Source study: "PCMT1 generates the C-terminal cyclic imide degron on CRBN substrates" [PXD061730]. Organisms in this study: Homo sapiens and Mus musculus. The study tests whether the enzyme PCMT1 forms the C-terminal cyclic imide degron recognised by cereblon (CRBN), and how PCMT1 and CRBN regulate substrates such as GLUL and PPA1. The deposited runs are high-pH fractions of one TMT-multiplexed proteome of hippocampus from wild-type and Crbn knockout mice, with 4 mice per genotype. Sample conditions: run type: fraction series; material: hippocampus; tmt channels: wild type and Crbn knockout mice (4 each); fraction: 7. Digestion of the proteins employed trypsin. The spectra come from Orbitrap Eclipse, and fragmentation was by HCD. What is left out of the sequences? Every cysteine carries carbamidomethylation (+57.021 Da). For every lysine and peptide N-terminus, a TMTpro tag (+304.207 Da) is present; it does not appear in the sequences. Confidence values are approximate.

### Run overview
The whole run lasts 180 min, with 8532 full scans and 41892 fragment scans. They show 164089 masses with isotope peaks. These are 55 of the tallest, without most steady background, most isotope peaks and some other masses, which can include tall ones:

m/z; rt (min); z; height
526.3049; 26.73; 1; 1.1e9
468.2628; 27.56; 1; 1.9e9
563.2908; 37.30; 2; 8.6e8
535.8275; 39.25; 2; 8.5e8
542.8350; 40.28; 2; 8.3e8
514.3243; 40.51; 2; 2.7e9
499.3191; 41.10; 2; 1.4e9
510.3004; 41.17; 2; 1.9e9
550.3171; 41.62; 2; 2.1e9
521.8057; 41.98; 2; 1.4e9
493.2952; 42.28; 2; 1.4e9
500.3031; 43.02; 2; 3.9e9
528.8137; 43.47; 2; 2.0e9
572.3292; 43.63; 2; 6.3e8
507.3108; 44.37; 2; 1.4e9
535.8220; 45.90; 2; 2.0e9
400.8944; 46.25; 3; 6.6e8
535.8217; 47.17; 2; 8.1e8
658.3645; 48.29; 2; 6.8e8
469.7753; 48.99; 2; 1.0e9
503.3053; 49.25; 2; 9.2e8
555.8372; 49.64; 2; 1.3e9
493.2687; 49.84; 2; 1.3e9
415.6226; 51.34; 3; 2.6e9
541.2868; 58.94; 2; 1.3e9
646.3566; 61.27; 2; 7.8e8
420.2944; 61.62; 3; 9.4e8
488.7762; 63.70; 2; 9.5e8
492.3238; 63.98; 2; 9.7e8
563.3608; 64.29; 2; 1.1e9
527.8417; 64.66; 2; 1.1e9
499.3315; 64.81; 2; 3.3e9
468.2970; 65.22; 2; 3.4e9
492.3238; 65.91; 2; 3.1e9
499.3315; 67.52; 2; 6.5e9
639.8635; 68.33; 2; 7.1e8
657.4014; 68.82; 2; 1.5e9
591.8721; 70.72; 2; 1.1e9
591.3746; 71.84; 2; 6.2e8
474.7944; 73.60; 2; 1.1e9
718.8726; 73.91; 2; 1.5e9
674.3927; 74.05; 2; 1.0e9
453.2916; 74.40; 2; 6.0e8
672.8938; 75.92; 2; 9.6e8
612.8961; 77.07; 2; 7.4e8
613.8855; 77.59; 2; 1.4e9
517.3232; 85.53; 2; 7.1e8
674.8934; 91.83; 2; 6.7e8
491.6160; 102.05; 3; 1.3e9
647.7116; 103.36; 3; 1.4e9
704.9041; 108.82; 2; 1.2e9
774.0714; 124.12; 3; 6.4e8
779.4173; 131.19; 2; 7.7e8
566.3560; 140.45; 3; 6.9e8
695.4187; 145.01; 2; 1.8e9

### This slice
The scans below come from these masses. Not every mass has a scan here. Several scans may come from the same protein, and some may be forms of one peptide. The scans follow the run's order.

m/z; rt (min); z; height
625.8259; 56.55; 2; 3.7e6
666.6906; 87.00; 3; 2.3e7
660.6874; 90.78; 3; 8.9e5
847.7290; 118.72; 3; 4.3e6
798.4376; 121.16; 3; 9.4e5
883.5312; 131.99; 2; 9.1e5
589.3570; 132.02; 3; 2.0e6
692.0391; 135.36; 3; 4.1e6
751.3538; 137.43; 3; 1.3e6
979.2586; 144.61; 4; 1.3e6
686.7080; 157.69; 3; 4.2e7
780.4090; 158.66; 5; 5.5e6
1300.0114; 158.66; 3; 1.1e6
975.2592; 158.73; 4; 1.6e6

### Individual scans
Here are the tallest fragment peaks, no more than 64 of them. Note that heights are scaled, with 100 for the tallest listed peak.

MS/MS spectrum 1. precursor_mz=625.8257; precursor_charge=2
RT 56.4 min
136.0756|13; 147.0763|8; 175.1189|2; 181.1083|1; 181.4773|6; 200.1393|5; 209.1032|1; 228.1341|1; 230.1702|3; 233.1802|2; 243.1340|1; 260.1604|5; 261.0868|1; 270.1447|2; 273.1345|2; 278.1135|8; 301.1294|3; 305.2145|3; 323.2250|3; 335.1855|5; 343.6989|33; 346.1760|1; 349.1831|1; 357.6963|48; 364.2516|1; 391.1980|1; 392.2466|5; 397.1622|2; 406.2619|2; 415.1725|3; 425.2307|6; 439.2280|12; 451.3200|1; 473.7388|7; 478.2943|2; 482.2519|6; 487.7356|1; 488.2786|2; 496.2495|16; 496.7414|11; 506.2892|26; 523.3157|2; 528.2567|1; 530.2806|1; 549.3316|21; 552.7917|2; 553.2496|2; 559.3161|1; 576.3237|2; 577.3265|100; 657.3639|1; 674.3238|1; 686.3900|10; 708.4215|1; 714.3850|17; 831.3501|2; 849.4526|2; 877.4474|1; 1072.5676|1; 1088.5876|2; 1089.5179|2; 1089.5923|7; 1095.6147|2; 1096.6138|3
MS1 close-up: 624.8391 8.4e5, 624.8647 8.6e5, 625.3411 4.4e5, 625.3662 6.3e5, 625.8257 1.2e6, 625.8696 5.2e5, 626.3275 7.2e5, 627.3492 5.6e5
ID: SNAHYNLQ (99%)
Identified fragments: imm Y (136.08), y1 (147.08), int AH-CO (181.11), int NL-CO (200.14), int AH (209.10), int NL (228.13), y2-NH3 (243.13), y2 (260.16), int HY-CO (273.13), int YN (278.11), int HY (301.13), whole tag (305.21), b4-NH3²⁺ (349.18), b4²⁺ (357.70), a1 (364.25), int YNL (391.20), b1 (392.25), int HYN (415.17), b5²⁺ (439.23), a2 (478.29), b6-NH3²⁺ (487.74), b2-H2O (488.28), b6²⁺ (496.25), b2 (506.29), int HYNL (528.26), a3 (549.33), b7²⁺ (552.79), b3-H2O (559.32), b3 (577.33), y5 (674.32), a4 (686.39), b4 (714.39), a5 (849.45), b5 (877.45)

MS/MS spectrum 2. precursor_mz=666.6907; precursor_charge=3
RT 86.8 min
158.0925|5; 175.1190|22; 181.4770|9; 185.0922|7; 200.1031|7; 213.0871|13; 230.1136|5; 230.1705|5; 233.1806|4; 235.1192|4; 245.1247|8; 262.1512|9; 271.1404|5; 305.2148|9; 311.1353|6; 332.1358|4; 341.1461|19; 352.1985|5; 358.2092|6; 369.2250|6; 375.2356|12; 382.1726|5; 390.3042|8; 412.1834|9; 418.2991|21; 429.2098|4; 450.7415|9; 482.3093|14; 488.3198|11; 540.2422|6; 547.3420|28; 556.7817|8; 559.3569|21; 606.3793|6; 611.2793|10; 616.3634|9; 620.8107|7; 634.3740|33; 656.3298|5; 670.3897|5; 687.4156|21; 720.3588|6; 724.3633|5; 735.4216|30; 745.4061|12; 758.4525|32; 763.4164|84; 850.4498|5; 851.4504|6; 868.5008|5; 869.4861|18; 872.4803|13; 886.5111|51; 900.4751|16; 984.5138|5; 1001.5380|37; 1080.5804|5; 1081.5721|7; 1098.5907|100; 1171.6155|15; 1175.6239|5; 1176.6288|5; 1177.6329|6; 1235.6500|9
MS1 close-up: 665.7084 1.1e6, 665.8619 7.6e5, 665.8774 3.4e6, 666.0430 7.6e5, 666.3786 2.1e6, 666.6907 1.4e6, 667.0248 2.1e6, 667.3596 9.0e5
ID: LESEHPDQAQAILSR (99%)
Identified fragments: y1-NH3 (158.09), y1 (175.12), int PD-CO (185.09), int QA (200.10), int PD (213.09), int HP (235.12), y2-NH3 (245.12), y2 (262.15), int AQA (271.14), whole tag (305.21), int PDQ (341.15), y3-NH3 (358.21), y3 (375.24), a1 (390.30), int PDQA (412.18), b1 (418.30), b5²⁺ (450.74), y4 (488.32), int PDQAQ (540.24), b2 (547.34), b7²⁺ (556.78), y5 (559.36), a3 (606.38), int PDQAQA (611.28), b3-H2O (616.36), b8²⁺ (620.81), b3 (634.37), b9²⁺ (656.33), y6-NH3 (670.39), y6 (687.42), b10²⁺ (720.36), a4 (735.42), b4-H2O (745.41), y7 (758.45), b4 (763.42), y8-H2O (868.50), y8-NH3 (869.49), a5 (872.48), y8 (886.51), b5 (900.48), y9-NH3 (984.51), y9 (1001.54), y10-H2O (1080.58), y10-NH3 (1081.57), y10 (1098.59), y11 (1235.65)

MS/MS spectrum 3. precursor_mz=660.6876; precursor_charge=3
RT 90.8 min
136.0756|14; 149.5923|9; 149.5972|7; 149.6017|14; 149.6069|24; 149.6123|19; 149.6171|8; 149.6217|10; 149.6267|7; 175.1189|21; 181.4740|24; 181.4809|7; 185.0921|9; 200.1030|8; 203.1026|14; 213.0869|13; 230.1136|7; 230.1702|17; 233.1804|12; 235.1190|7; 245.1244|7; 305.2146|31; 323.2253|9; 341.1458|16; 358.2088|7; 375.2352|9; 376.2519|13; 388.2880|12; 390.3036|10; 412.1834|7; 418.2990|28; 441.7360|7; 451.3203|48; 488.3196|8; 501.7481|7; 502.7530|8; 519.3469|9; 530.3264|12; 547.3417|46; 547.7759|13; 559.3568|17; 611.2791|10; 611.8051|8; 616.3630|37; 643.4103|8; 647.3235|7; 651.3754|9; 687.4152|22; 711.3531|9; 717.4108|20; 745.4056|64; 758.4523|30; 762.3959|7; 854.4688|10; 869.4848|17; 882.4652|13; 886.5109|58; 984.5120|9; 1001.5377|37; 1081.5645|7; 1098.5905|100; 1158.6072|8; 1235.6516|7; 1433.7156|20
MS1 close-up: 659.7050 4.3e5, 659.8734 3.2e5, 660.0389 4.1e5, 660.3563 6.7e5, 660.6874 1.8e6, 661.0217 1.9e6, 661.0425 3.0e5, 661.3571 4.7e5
Relative to scan 2, the neutral mass is about 18.01 Da lighter. Recurring here: scan 2's y4, y5, y6, y7, y8, y9, y10 and y11. Moved by the same mass, divided by the ion's charge: that scan's b3 to 616.36, b4 to 745.41, b5 to 882.47, b5²⁺ to 441.74, b7²⁺ to 547.78.
ID: LES(-h2o)EHPDQAQAILSR (85%)
Identified fragments: y1 (175.12), int PD-CO (185.09), int QA (200.10), int PD (213.09), int HP (235.12), y2-NH3 (245.12), whole tag (305.21), int PDQ (341.15), y3-NH3 (358.21), y3 (375.24), a1 (390.30), int PDQA (412.18), b1 (418.30), b5²⁺ (441.74), y4 (488.32), a2 (519.35), b2 (547.34), b7²⁺ (547.78), y5 (559.36), int PDQAQA (611.28), b8²⁺ (611.81), b3 (616.36), b9²⁺ (647.32), y6 (687.42), b10²⁺ (711.35), a4 (717.41), b4 (745.41), y7 (758.45), a5 (854.47), y8-NH3 (869.48), b5 (882.47), y8 (886.51), y9-NH3 (984.51), y9 (1001.54), y10-NH3 (1081.56), y10 (1098.59), y11 (1235.65), y13 (1433.72)

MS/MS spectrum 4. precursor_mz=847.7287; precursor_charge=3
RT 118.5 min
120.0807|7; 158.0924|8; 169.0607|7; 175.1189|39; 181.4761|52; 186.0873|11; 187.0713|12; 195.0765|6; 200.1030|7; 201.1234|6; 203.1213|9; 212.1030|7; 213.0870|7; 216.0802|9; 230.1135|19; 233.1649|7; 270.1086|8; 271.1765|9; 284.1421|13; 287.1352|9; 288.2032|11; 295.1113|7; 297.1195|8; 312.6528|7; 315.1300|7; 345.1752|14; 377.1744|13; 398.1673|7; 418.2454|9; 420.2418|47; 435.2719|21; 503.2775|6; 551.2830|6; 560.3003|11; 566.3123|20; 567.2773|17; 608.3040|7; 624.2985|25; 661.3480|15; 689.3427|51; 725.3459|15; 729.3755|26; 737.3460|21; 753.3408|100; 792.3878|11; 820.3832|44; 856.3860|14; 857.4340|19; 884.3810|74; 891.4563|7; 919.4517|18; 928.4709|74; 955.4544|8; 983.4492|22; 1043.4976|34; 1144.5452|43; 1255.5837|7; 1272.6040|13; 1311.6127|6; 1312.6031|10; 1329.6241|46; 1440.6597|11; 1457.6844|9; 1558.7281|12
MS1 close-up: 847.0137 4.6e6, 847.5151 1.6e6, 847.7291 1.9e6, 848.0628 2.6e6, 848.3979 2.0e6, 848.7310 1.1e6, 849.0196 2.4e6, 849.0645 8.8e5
ID: DM(ox)GEMVTQGQTDAQYMFLR (99%)
Identified fragments: imm F (120.08), y1-NH3 (158.09), int GE-H2O (169.06), y1 (175.12), int QG (186.09), int GE (187.07), int AQ (200.10), int VT (201.12), int TQ-H2O (212.10), int TQ (230.11), y2-NH3 (271.18), int TQG (287.14), y2 (288.20), int YM (295.11), int DAQ (315.13), y3-NH3 (418.25), b1 (420.24), y3 (435.27), b2-CH4SO (503.28), b3-CH4SO (560.30), y4 (566.31), b2 (567.28), b3 (624.30), b4-CH4SO (689.34), a4 (725.35), y5 (729.38), b4 (753.34), b5-CH4SO (820.38), a5 (856.39), y6 (857.43), b5 (884.38), b6-CH4SO (919.45), y7 (928.47), a6 (955.45), b6 (983.45), y8 (1043.50), y9 (1144.55), y10-NH3 (1255.58), y10 (1272.60), y11-H2O (1311.61), y11-NH3 (1312.60), y11 (1329.62), y12-NH3 (1440.66), y12 (1457.68), y13 (1558.73)

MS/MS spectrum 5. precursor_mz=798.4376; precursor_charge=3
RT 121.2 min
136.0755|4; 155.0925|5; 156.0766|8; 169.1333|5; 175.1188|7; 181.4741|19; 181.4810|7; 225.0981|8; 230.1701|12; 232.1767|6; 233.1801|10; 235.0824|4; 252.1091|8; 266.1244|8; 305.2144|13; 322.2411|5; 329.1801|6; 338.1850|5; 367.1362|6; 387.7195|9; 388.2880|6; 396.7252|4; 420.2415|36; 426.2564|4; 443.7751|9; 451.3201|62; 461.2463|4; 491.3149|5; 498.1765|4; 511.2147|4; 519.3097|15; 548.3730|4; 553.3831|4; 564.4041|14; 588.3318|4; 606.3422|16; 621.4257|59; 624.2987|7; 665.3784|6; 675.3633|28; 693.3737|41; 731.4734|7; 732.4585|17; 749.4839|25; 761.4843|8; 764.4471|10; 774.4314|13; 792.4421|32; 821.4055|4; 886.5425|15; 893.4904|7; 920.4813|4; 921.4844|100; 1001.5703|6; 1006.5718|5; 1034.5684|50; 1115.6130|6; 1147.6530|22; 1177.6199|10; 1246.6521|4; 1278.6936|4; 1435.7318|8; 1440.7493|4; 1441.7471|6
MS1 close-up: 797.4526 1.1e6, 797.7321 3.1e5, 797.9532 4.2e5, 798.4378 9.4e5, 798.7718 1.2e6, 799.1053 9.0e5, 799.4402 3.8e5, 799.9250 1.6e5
ID: DVSSVELLMNN(deam)HQGIK (95%)
Identified fragments: int HQ (266.12), whole tag (305.21), int NN(deam)H (367.14), b1 (420.24), y5²⁺ (443.78), y1 (451.32), a2 (491.31), int MNN(deam)H (498.18), b2 (519.31), y2 (564.40), b3-H2O (588.33), b3 (606.34), y3 (621.43), a4 (665.38), b4-H2O (675.36), b4 (693.37), y4-H2O (731.47), y4-NH3 (732.46), y4 (749.48), a5 (764.45), b5-H2O (774.43), b5 (792.44), y5 (886.54), a6 (893.49), b6 (921.48), y6 (1001.57), a7 (1006.57), b7 (1034.57), y7 (1115.61), b8 (1147.65), y8 (1246.65), b9 (1278.69)

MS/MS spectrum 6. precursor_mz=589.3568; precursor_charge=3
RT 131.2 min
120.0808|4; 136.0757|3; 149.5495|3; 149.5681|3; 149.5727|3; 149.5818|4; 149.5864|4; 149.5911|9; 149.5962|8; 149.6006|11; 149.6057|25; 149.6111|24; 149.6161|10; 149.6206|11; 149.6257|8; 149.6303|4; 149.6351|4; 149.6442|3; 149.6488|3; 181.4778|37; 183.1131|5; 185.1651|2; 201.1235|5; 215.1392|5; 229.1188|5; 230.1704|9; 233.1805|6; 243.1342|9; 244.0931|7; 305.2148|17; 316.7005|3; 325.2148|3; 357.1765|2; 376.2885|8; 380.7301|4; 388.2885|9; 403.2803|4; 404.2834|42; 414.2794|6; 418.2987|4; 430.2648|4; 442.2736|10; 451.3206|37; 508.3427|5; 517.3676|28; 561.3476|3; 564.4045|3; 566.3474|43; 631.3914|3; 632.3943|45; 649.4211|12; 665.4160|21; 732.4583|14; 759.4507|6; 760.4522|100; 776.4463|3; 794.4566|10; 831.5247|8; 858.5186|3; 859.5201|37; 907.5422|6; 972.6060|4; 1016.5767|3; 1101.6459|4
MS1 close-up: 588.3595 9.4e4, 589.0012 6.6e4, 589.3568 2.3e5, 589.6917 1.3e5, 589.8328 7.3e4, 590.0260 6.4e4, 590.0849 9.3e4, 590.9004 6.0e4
ID: VLDQVLEVDK (99%)
Identified fragments: int LD-CO (201.12), int LE-CO (215.14), int LD (229.12), int LE (243.13), int DQ (244.09), whole tag (305.21), int LDQ (357.18), a1 (376.29), b1 (404.28), y1 (451.32), b2 (517.37), y2 (566.35), b3 (632.39), y3 (665.42), a4 (732.46), b4 (760.45), y4-H2O (776.45), y4 (794.46), a5 (831.52), b5 (859.52), y5 (907.54), b6 (972.61), b7 (1101.65)

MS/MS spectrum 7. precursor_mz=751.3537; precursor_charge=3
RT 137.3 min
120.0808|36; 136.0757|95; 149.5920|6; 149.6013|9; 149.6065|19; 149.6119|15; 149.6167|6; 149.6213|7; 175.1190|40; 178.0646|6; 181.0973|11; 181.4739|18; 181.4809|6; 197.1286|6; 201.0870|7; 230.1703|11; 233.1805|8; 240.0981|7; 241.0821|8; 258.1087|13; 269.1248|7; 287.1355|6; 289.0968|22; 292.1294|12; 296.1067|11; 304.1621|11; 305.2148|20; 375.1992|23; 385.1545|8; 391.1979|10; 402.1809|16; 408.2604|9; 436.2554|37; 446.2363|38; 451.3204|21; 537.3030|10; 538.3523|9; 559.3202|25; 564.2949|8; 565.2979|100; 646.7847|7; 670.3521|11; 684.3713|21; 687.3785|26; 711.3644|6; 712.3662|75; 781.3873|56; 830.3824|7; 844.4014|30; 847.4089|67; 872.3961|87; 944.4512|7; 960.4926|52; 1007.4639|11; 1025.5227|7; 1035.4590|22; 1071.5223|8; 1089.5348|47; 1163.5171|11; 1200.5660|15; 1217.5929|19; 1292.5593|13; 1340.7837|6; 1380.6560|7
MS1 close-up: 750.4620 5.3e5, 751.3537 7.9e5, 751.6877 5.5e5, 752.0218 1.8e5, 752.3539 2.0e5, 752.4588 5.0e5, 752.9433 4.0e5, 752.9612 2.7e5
ID: MEFCYQELCQLAAER (99%)
Identified fragments: imm F (120.08), imm Y (136.08), y1 (175.12), int AE (201.09), int QE-H2O (240.10), int QE (258.11), y2-NH3 (287.14), int CQ (289.10), int YQ (292.13), y2 (304.16), whole tag (305.21), y3 (375.20), int LCQ (402.18), a1 (408.26), b1 (436.26), y4 (446.24), a2 (537.30), y5 (559.32), b2 (565.30), y6-NH3 (670.35), a3 (684.37), y6 (687.38), b3 (712.37), y7-NH3 (830.38), a4 (844.40), y7 (847.41), b4 (872.40), y8 (960.49), a5 (1007.46), b5 (1035.46), y9-H2O (1071.52), y9 (1089.53), b6 (1163.52), y10-NH3 (1200.57), y10 (1217.59), b7 (1292.56), y11 (1380.66)

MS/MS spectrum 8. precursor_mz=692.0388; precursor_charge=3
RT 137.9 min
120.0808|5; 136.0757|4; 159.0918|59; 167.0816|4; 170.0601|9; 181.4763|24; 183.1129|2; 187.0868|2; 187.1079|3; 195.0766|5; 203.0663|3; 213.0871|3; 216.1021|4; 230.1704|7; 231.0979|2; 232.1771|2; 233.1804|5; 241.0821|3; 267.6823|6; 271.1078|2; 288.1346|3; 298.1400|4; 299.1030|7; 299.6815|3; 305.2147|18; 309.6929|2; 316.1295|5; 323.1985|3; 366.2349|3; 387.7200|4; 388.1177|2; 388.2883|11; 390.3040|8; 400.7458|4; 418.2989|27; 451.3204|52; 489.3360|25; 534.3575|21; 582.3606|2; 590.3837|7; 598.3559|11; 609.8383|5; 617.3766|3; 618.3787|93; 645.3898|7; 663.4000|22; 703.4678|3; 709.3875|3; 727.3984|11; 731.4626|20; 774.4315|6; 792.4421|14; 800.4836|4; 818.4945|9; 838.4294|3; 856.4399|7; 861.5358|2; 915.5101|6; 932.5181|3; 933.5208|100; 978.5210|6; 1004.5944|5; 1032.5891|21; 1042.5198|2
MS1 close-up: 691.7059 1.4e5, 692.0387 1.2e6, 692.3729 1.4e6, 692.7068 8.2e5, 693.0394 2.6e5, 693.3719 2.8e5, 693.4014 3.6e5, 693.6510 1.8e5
ID: LAEISDVWEEM(ox)K (99%)
Identified fragments: imm W (159.09), int SD (203.07), y2-CH4SO²⁺ (267.68), int WE-CO (288.13), y2²⁺ (299.68), whole tag (305.21), int WE (316.13), a1 (390.30), b1 (418.30), y1 (451.32), b2 (489.34), y2-CH4SO (534.36), a3 (590.38), y2 (598.36), b3 (618.38), y3-CH4SO (663.40), a4 (703.47), y3-H2O (709.39), y3 (727.40), b4 (731.46), y4-CH4SO (792.44), b5-H2O (800.48), b5 (818.49), y4-H2O (838.43), y4 (856.44), b6-H2O (915.51), b6 (933.52), y5-CH4SO (978.52), a7 (1004.59), b7 (1032.59), y5 (1042.52)

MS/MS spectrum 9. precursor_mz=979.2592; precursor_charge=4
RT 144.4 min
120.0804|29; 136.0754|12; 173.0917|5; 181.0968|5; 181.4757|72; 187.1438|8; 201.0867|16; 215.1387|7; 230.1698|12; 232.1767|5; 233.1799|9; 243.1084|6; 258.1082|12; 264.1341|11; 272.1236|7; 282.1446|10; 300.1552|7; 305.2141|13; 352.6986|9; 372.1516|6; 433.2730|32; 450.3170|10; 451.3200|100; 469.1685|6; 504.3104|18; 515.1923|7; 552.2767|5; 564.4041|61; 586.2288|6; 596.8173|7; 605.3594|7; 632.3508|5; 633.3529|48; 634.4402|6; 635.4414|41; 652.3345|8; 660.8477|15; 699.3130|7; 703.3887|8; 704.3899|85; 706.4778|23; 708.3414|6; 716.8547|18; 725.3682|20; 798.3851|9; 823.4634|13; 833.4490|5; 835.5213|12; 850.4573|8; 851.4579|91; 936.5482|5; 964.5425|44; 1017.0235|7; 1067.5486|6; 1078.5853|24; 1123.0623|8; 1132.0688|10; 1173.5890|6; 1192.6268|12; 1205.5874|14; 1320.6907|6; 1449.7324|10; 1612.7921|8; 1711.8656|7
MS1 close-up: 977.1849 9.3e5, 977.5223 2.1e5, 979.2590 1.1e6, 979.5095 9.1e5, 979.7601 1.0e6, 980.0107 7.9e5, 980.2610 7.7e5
ID: QAEAFLNNQEYVLAHTEM(ox)PTTLEGAEAAIK (99%)
Identified fragments: imm F (120.08), imm Y (136.08), int AE-CO (173.09), int TL-CO (187.14), int AE (201.09), int TL (215.14), int NQ (243.11), int QE (258.11), int AEA (272.12), int PTT-H2O (282.14), int PTT (300.16), whole tag (305.21), int NQE (372.15), b1 (433.27), y1 (451.32), b2 (504.31), int HTEM(ox) (515.19), y2 (564.40), a3 (605.36), b3 (633.35), y3 (635.44), b4 (704.39), y4 (706.48), a5 (823.46), b5-H2O (833.45), y5 (835.52), b5 (851.46), a6 (936.55), b6 (964.54), b15²⁺ (1017.02), b16²⁺ (1067.55), b7 (1078.59), b17-H2O²⁺ (1123.06), b17²⁺ (1132.07), b8 (1192.63), b18²⁺ (1205.59), b9 (1320.69), b10 (1449.73), b11 (1612.79), b12 (1711.87)

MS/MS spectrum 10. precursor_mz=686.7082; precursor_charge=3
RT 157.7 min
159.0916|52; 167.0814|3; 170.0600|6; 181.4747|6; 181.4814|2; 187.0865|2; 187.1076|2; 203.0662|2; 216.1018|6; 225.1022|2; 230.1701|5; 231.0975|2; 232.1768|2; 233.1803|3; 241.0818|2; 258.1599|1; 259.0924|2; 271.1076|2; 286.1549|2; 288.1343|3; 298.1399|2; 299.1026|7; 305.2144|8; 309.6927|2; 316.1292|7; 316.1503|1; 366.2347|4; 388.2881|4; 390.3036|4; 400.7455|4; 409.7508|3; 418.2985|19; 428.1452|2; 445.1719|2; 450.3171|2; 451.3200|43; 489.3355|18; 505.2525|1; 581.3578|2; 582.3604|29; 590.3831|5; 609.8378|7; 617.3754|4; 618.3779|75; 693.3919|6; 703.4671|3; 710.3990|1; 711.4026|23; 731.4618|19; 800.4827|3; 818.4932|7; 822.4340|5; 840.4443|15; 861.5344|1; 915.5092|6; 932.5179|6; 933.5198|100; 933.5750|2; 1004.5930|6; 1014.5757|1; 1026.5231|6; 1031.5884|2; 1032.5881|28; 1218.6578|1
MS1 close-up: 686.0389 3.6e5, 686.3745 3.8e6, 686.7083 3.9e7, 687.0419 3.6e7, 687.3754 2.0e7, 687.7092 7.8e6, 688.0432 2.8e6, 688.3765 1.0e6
Against scan 8, this peptide measures about 15.99 Da lighter. Recurring here: that scan's b1, b2, b3, b4, b5, b6, b7 and y1. Moved by the same mass: scan 8's y2 to 582.36, y3 to 711.40, y4 to 840.44, y5 to 1026.52.
ID: LAEISDVWEEMK (99%)
Identified fragments: imm W (159.09), int SD (203.07), int EE-CO (231.10), int EE-H2O (241.08), int VW-CO (258.16), int EE (259.09), int VW (286.15), int WE-CO (288.13), int ISD-H2O (298.14), whole tag (305.21), int WE (316.13), int ISD (316.15), a1 (390.30), b1 (418.30), int WEE (445.17), y1 (451.32), b2 (489.34), y5-NH3²⁺ (505.25), y2 (582.36), a3 (590.38), b3 (618.38), y3-H2O (693.39), a4 (703.47), y3 (711.40), b4 (731.46), b5-H2O (800.48), b5 (818.49), y4-H2O (822.43), y4 (840.44), b6-H2O (915.51), b6 (933.52), a7 (1004.59), b7-H2O (1014.58), y5 (1026.52), b7 (1032.59), b8 (1218.66)

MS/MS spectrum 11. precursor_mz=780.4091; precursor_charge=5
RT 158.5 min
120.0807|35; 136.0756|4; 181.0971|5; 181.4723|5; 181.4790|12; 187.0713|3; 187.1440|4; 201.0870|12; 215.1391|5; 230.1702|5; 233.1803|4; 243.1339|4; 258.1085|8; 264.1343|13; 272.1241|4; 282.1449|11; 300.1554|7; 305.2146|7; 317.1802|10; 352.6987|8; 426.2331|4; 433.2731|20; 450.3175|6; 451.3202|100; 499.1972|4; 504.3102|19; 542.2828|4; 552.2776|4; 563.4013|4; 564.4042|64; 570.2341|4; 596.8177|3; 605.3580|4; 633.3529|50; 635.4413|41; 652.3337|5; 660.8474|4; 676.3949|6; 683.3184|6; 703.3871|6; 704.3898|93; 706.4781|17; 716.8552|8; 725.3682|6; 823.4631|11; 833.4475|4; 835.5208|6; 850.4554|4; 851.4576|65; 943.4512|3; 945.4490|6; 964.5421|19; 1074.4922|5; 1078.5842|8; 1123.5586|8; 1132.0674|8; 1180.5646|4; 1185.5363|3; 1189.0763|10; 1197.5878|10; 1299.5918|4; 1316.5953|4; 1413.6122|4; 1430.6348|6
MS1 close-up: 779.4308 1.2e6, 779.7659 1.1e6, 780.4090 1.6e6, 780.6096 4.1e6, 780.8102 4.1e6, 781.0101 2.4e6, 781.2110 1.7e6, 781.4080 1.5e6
Compared with scan 9, this peptide measures about 16.00 Da lighter. Shared peaks include scan 9's b6, b7, b17²⁺, y1, y2, y3, y4 and y5. Shifted by that mass, divided by the ion's charge: that scan's b18²⁺ to 1197.59.
ID: QAEAFLNNQEYVLAHTEMPTTLEGAEAAIK (90%)
Identified fragments: imm F (120.08), imm Y (136.08), int EG (187.07), int TL-CO (187.14), int AE (201.09), int TL (215.14), int LE (243.13), int QE (258.11), int AEA (272.12), int PTT-H2O (282.14), int PTT (300.16), whole tag (305.21), b1 (433.27), y1 (451.32), int HTEM (499.20), b2 (504.31), int PTTLE (542.28), y2 (564.40), a3 (605.36), b3 (633.35), y3 (635.44), a4 (676.39), b4 (704.39), y4 (706.48), a5 (823.46), b5-H2O (833.45), y5 (835.52), b5 (851.46), b6 (964.54), b7 (1078.58), b17-NH3²⁺ (1123.56), b17²⁺ (1132.07), b18-NH3²⁺ (1189.08), b18²⁺ (1197.59)

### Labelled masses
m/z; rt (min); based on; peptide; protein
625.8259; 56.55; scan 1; SNAHYNLQ; Sptbn1
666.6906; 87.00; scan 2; LESEHPDQAQAILSR; Sptbn1
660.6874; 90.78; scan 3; LES(-h2o)EHPDQAQAILSR; Sptbn1
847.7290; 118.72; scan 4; DM(ox)GEMVTQGQTDAQYMFLR; Sptbn1
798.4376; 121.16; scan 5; DVSSVELLMNN(deam)HQGIK; Sptbn1
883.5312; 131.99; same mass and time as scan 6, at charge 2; VLDQVLEVDK; Sptbn4
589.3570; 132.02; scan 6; VLDQVLEVDK; Sptbn4
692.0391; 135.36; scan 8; LAEISDVWEEM(ox)K; Sptbn1
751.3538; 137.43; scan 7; MEFCYQELCQLAAER; Sptbn1
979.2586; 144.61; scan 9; QAEAFLNNQEYVLAHTEM(ox)PTTLEGAEAAIK; Sptbn1
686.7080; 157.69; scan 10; LAEISDVWEEMK; Sptbn1
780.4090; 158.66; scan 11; QAEAFLNNQEYVLAHTEMPTTLEGAEAAIK; Sptbn1
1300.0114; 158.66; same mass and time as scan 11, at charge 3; QAEAFLNNQEYVLAHTEMPTTLEGAEAAIK; Sptbn1
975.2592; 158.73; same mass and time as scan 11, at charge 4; QAEAFLNNQEYVLAHTEMPTTLEGAEAAIK; Sptbn1

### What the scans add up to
- Scans 1, 2, 3, 4, 5, 7, 8, 9, 10 and 11: 7 peptides of Spectrin beta chain, non-erythrocytic 1 (Sptbn1, Q62261). These scans cover residues 228-235, 616-630, 1022-1048, 1123-1141, 1180-1209 and 1942-1957 of its 2363 residues.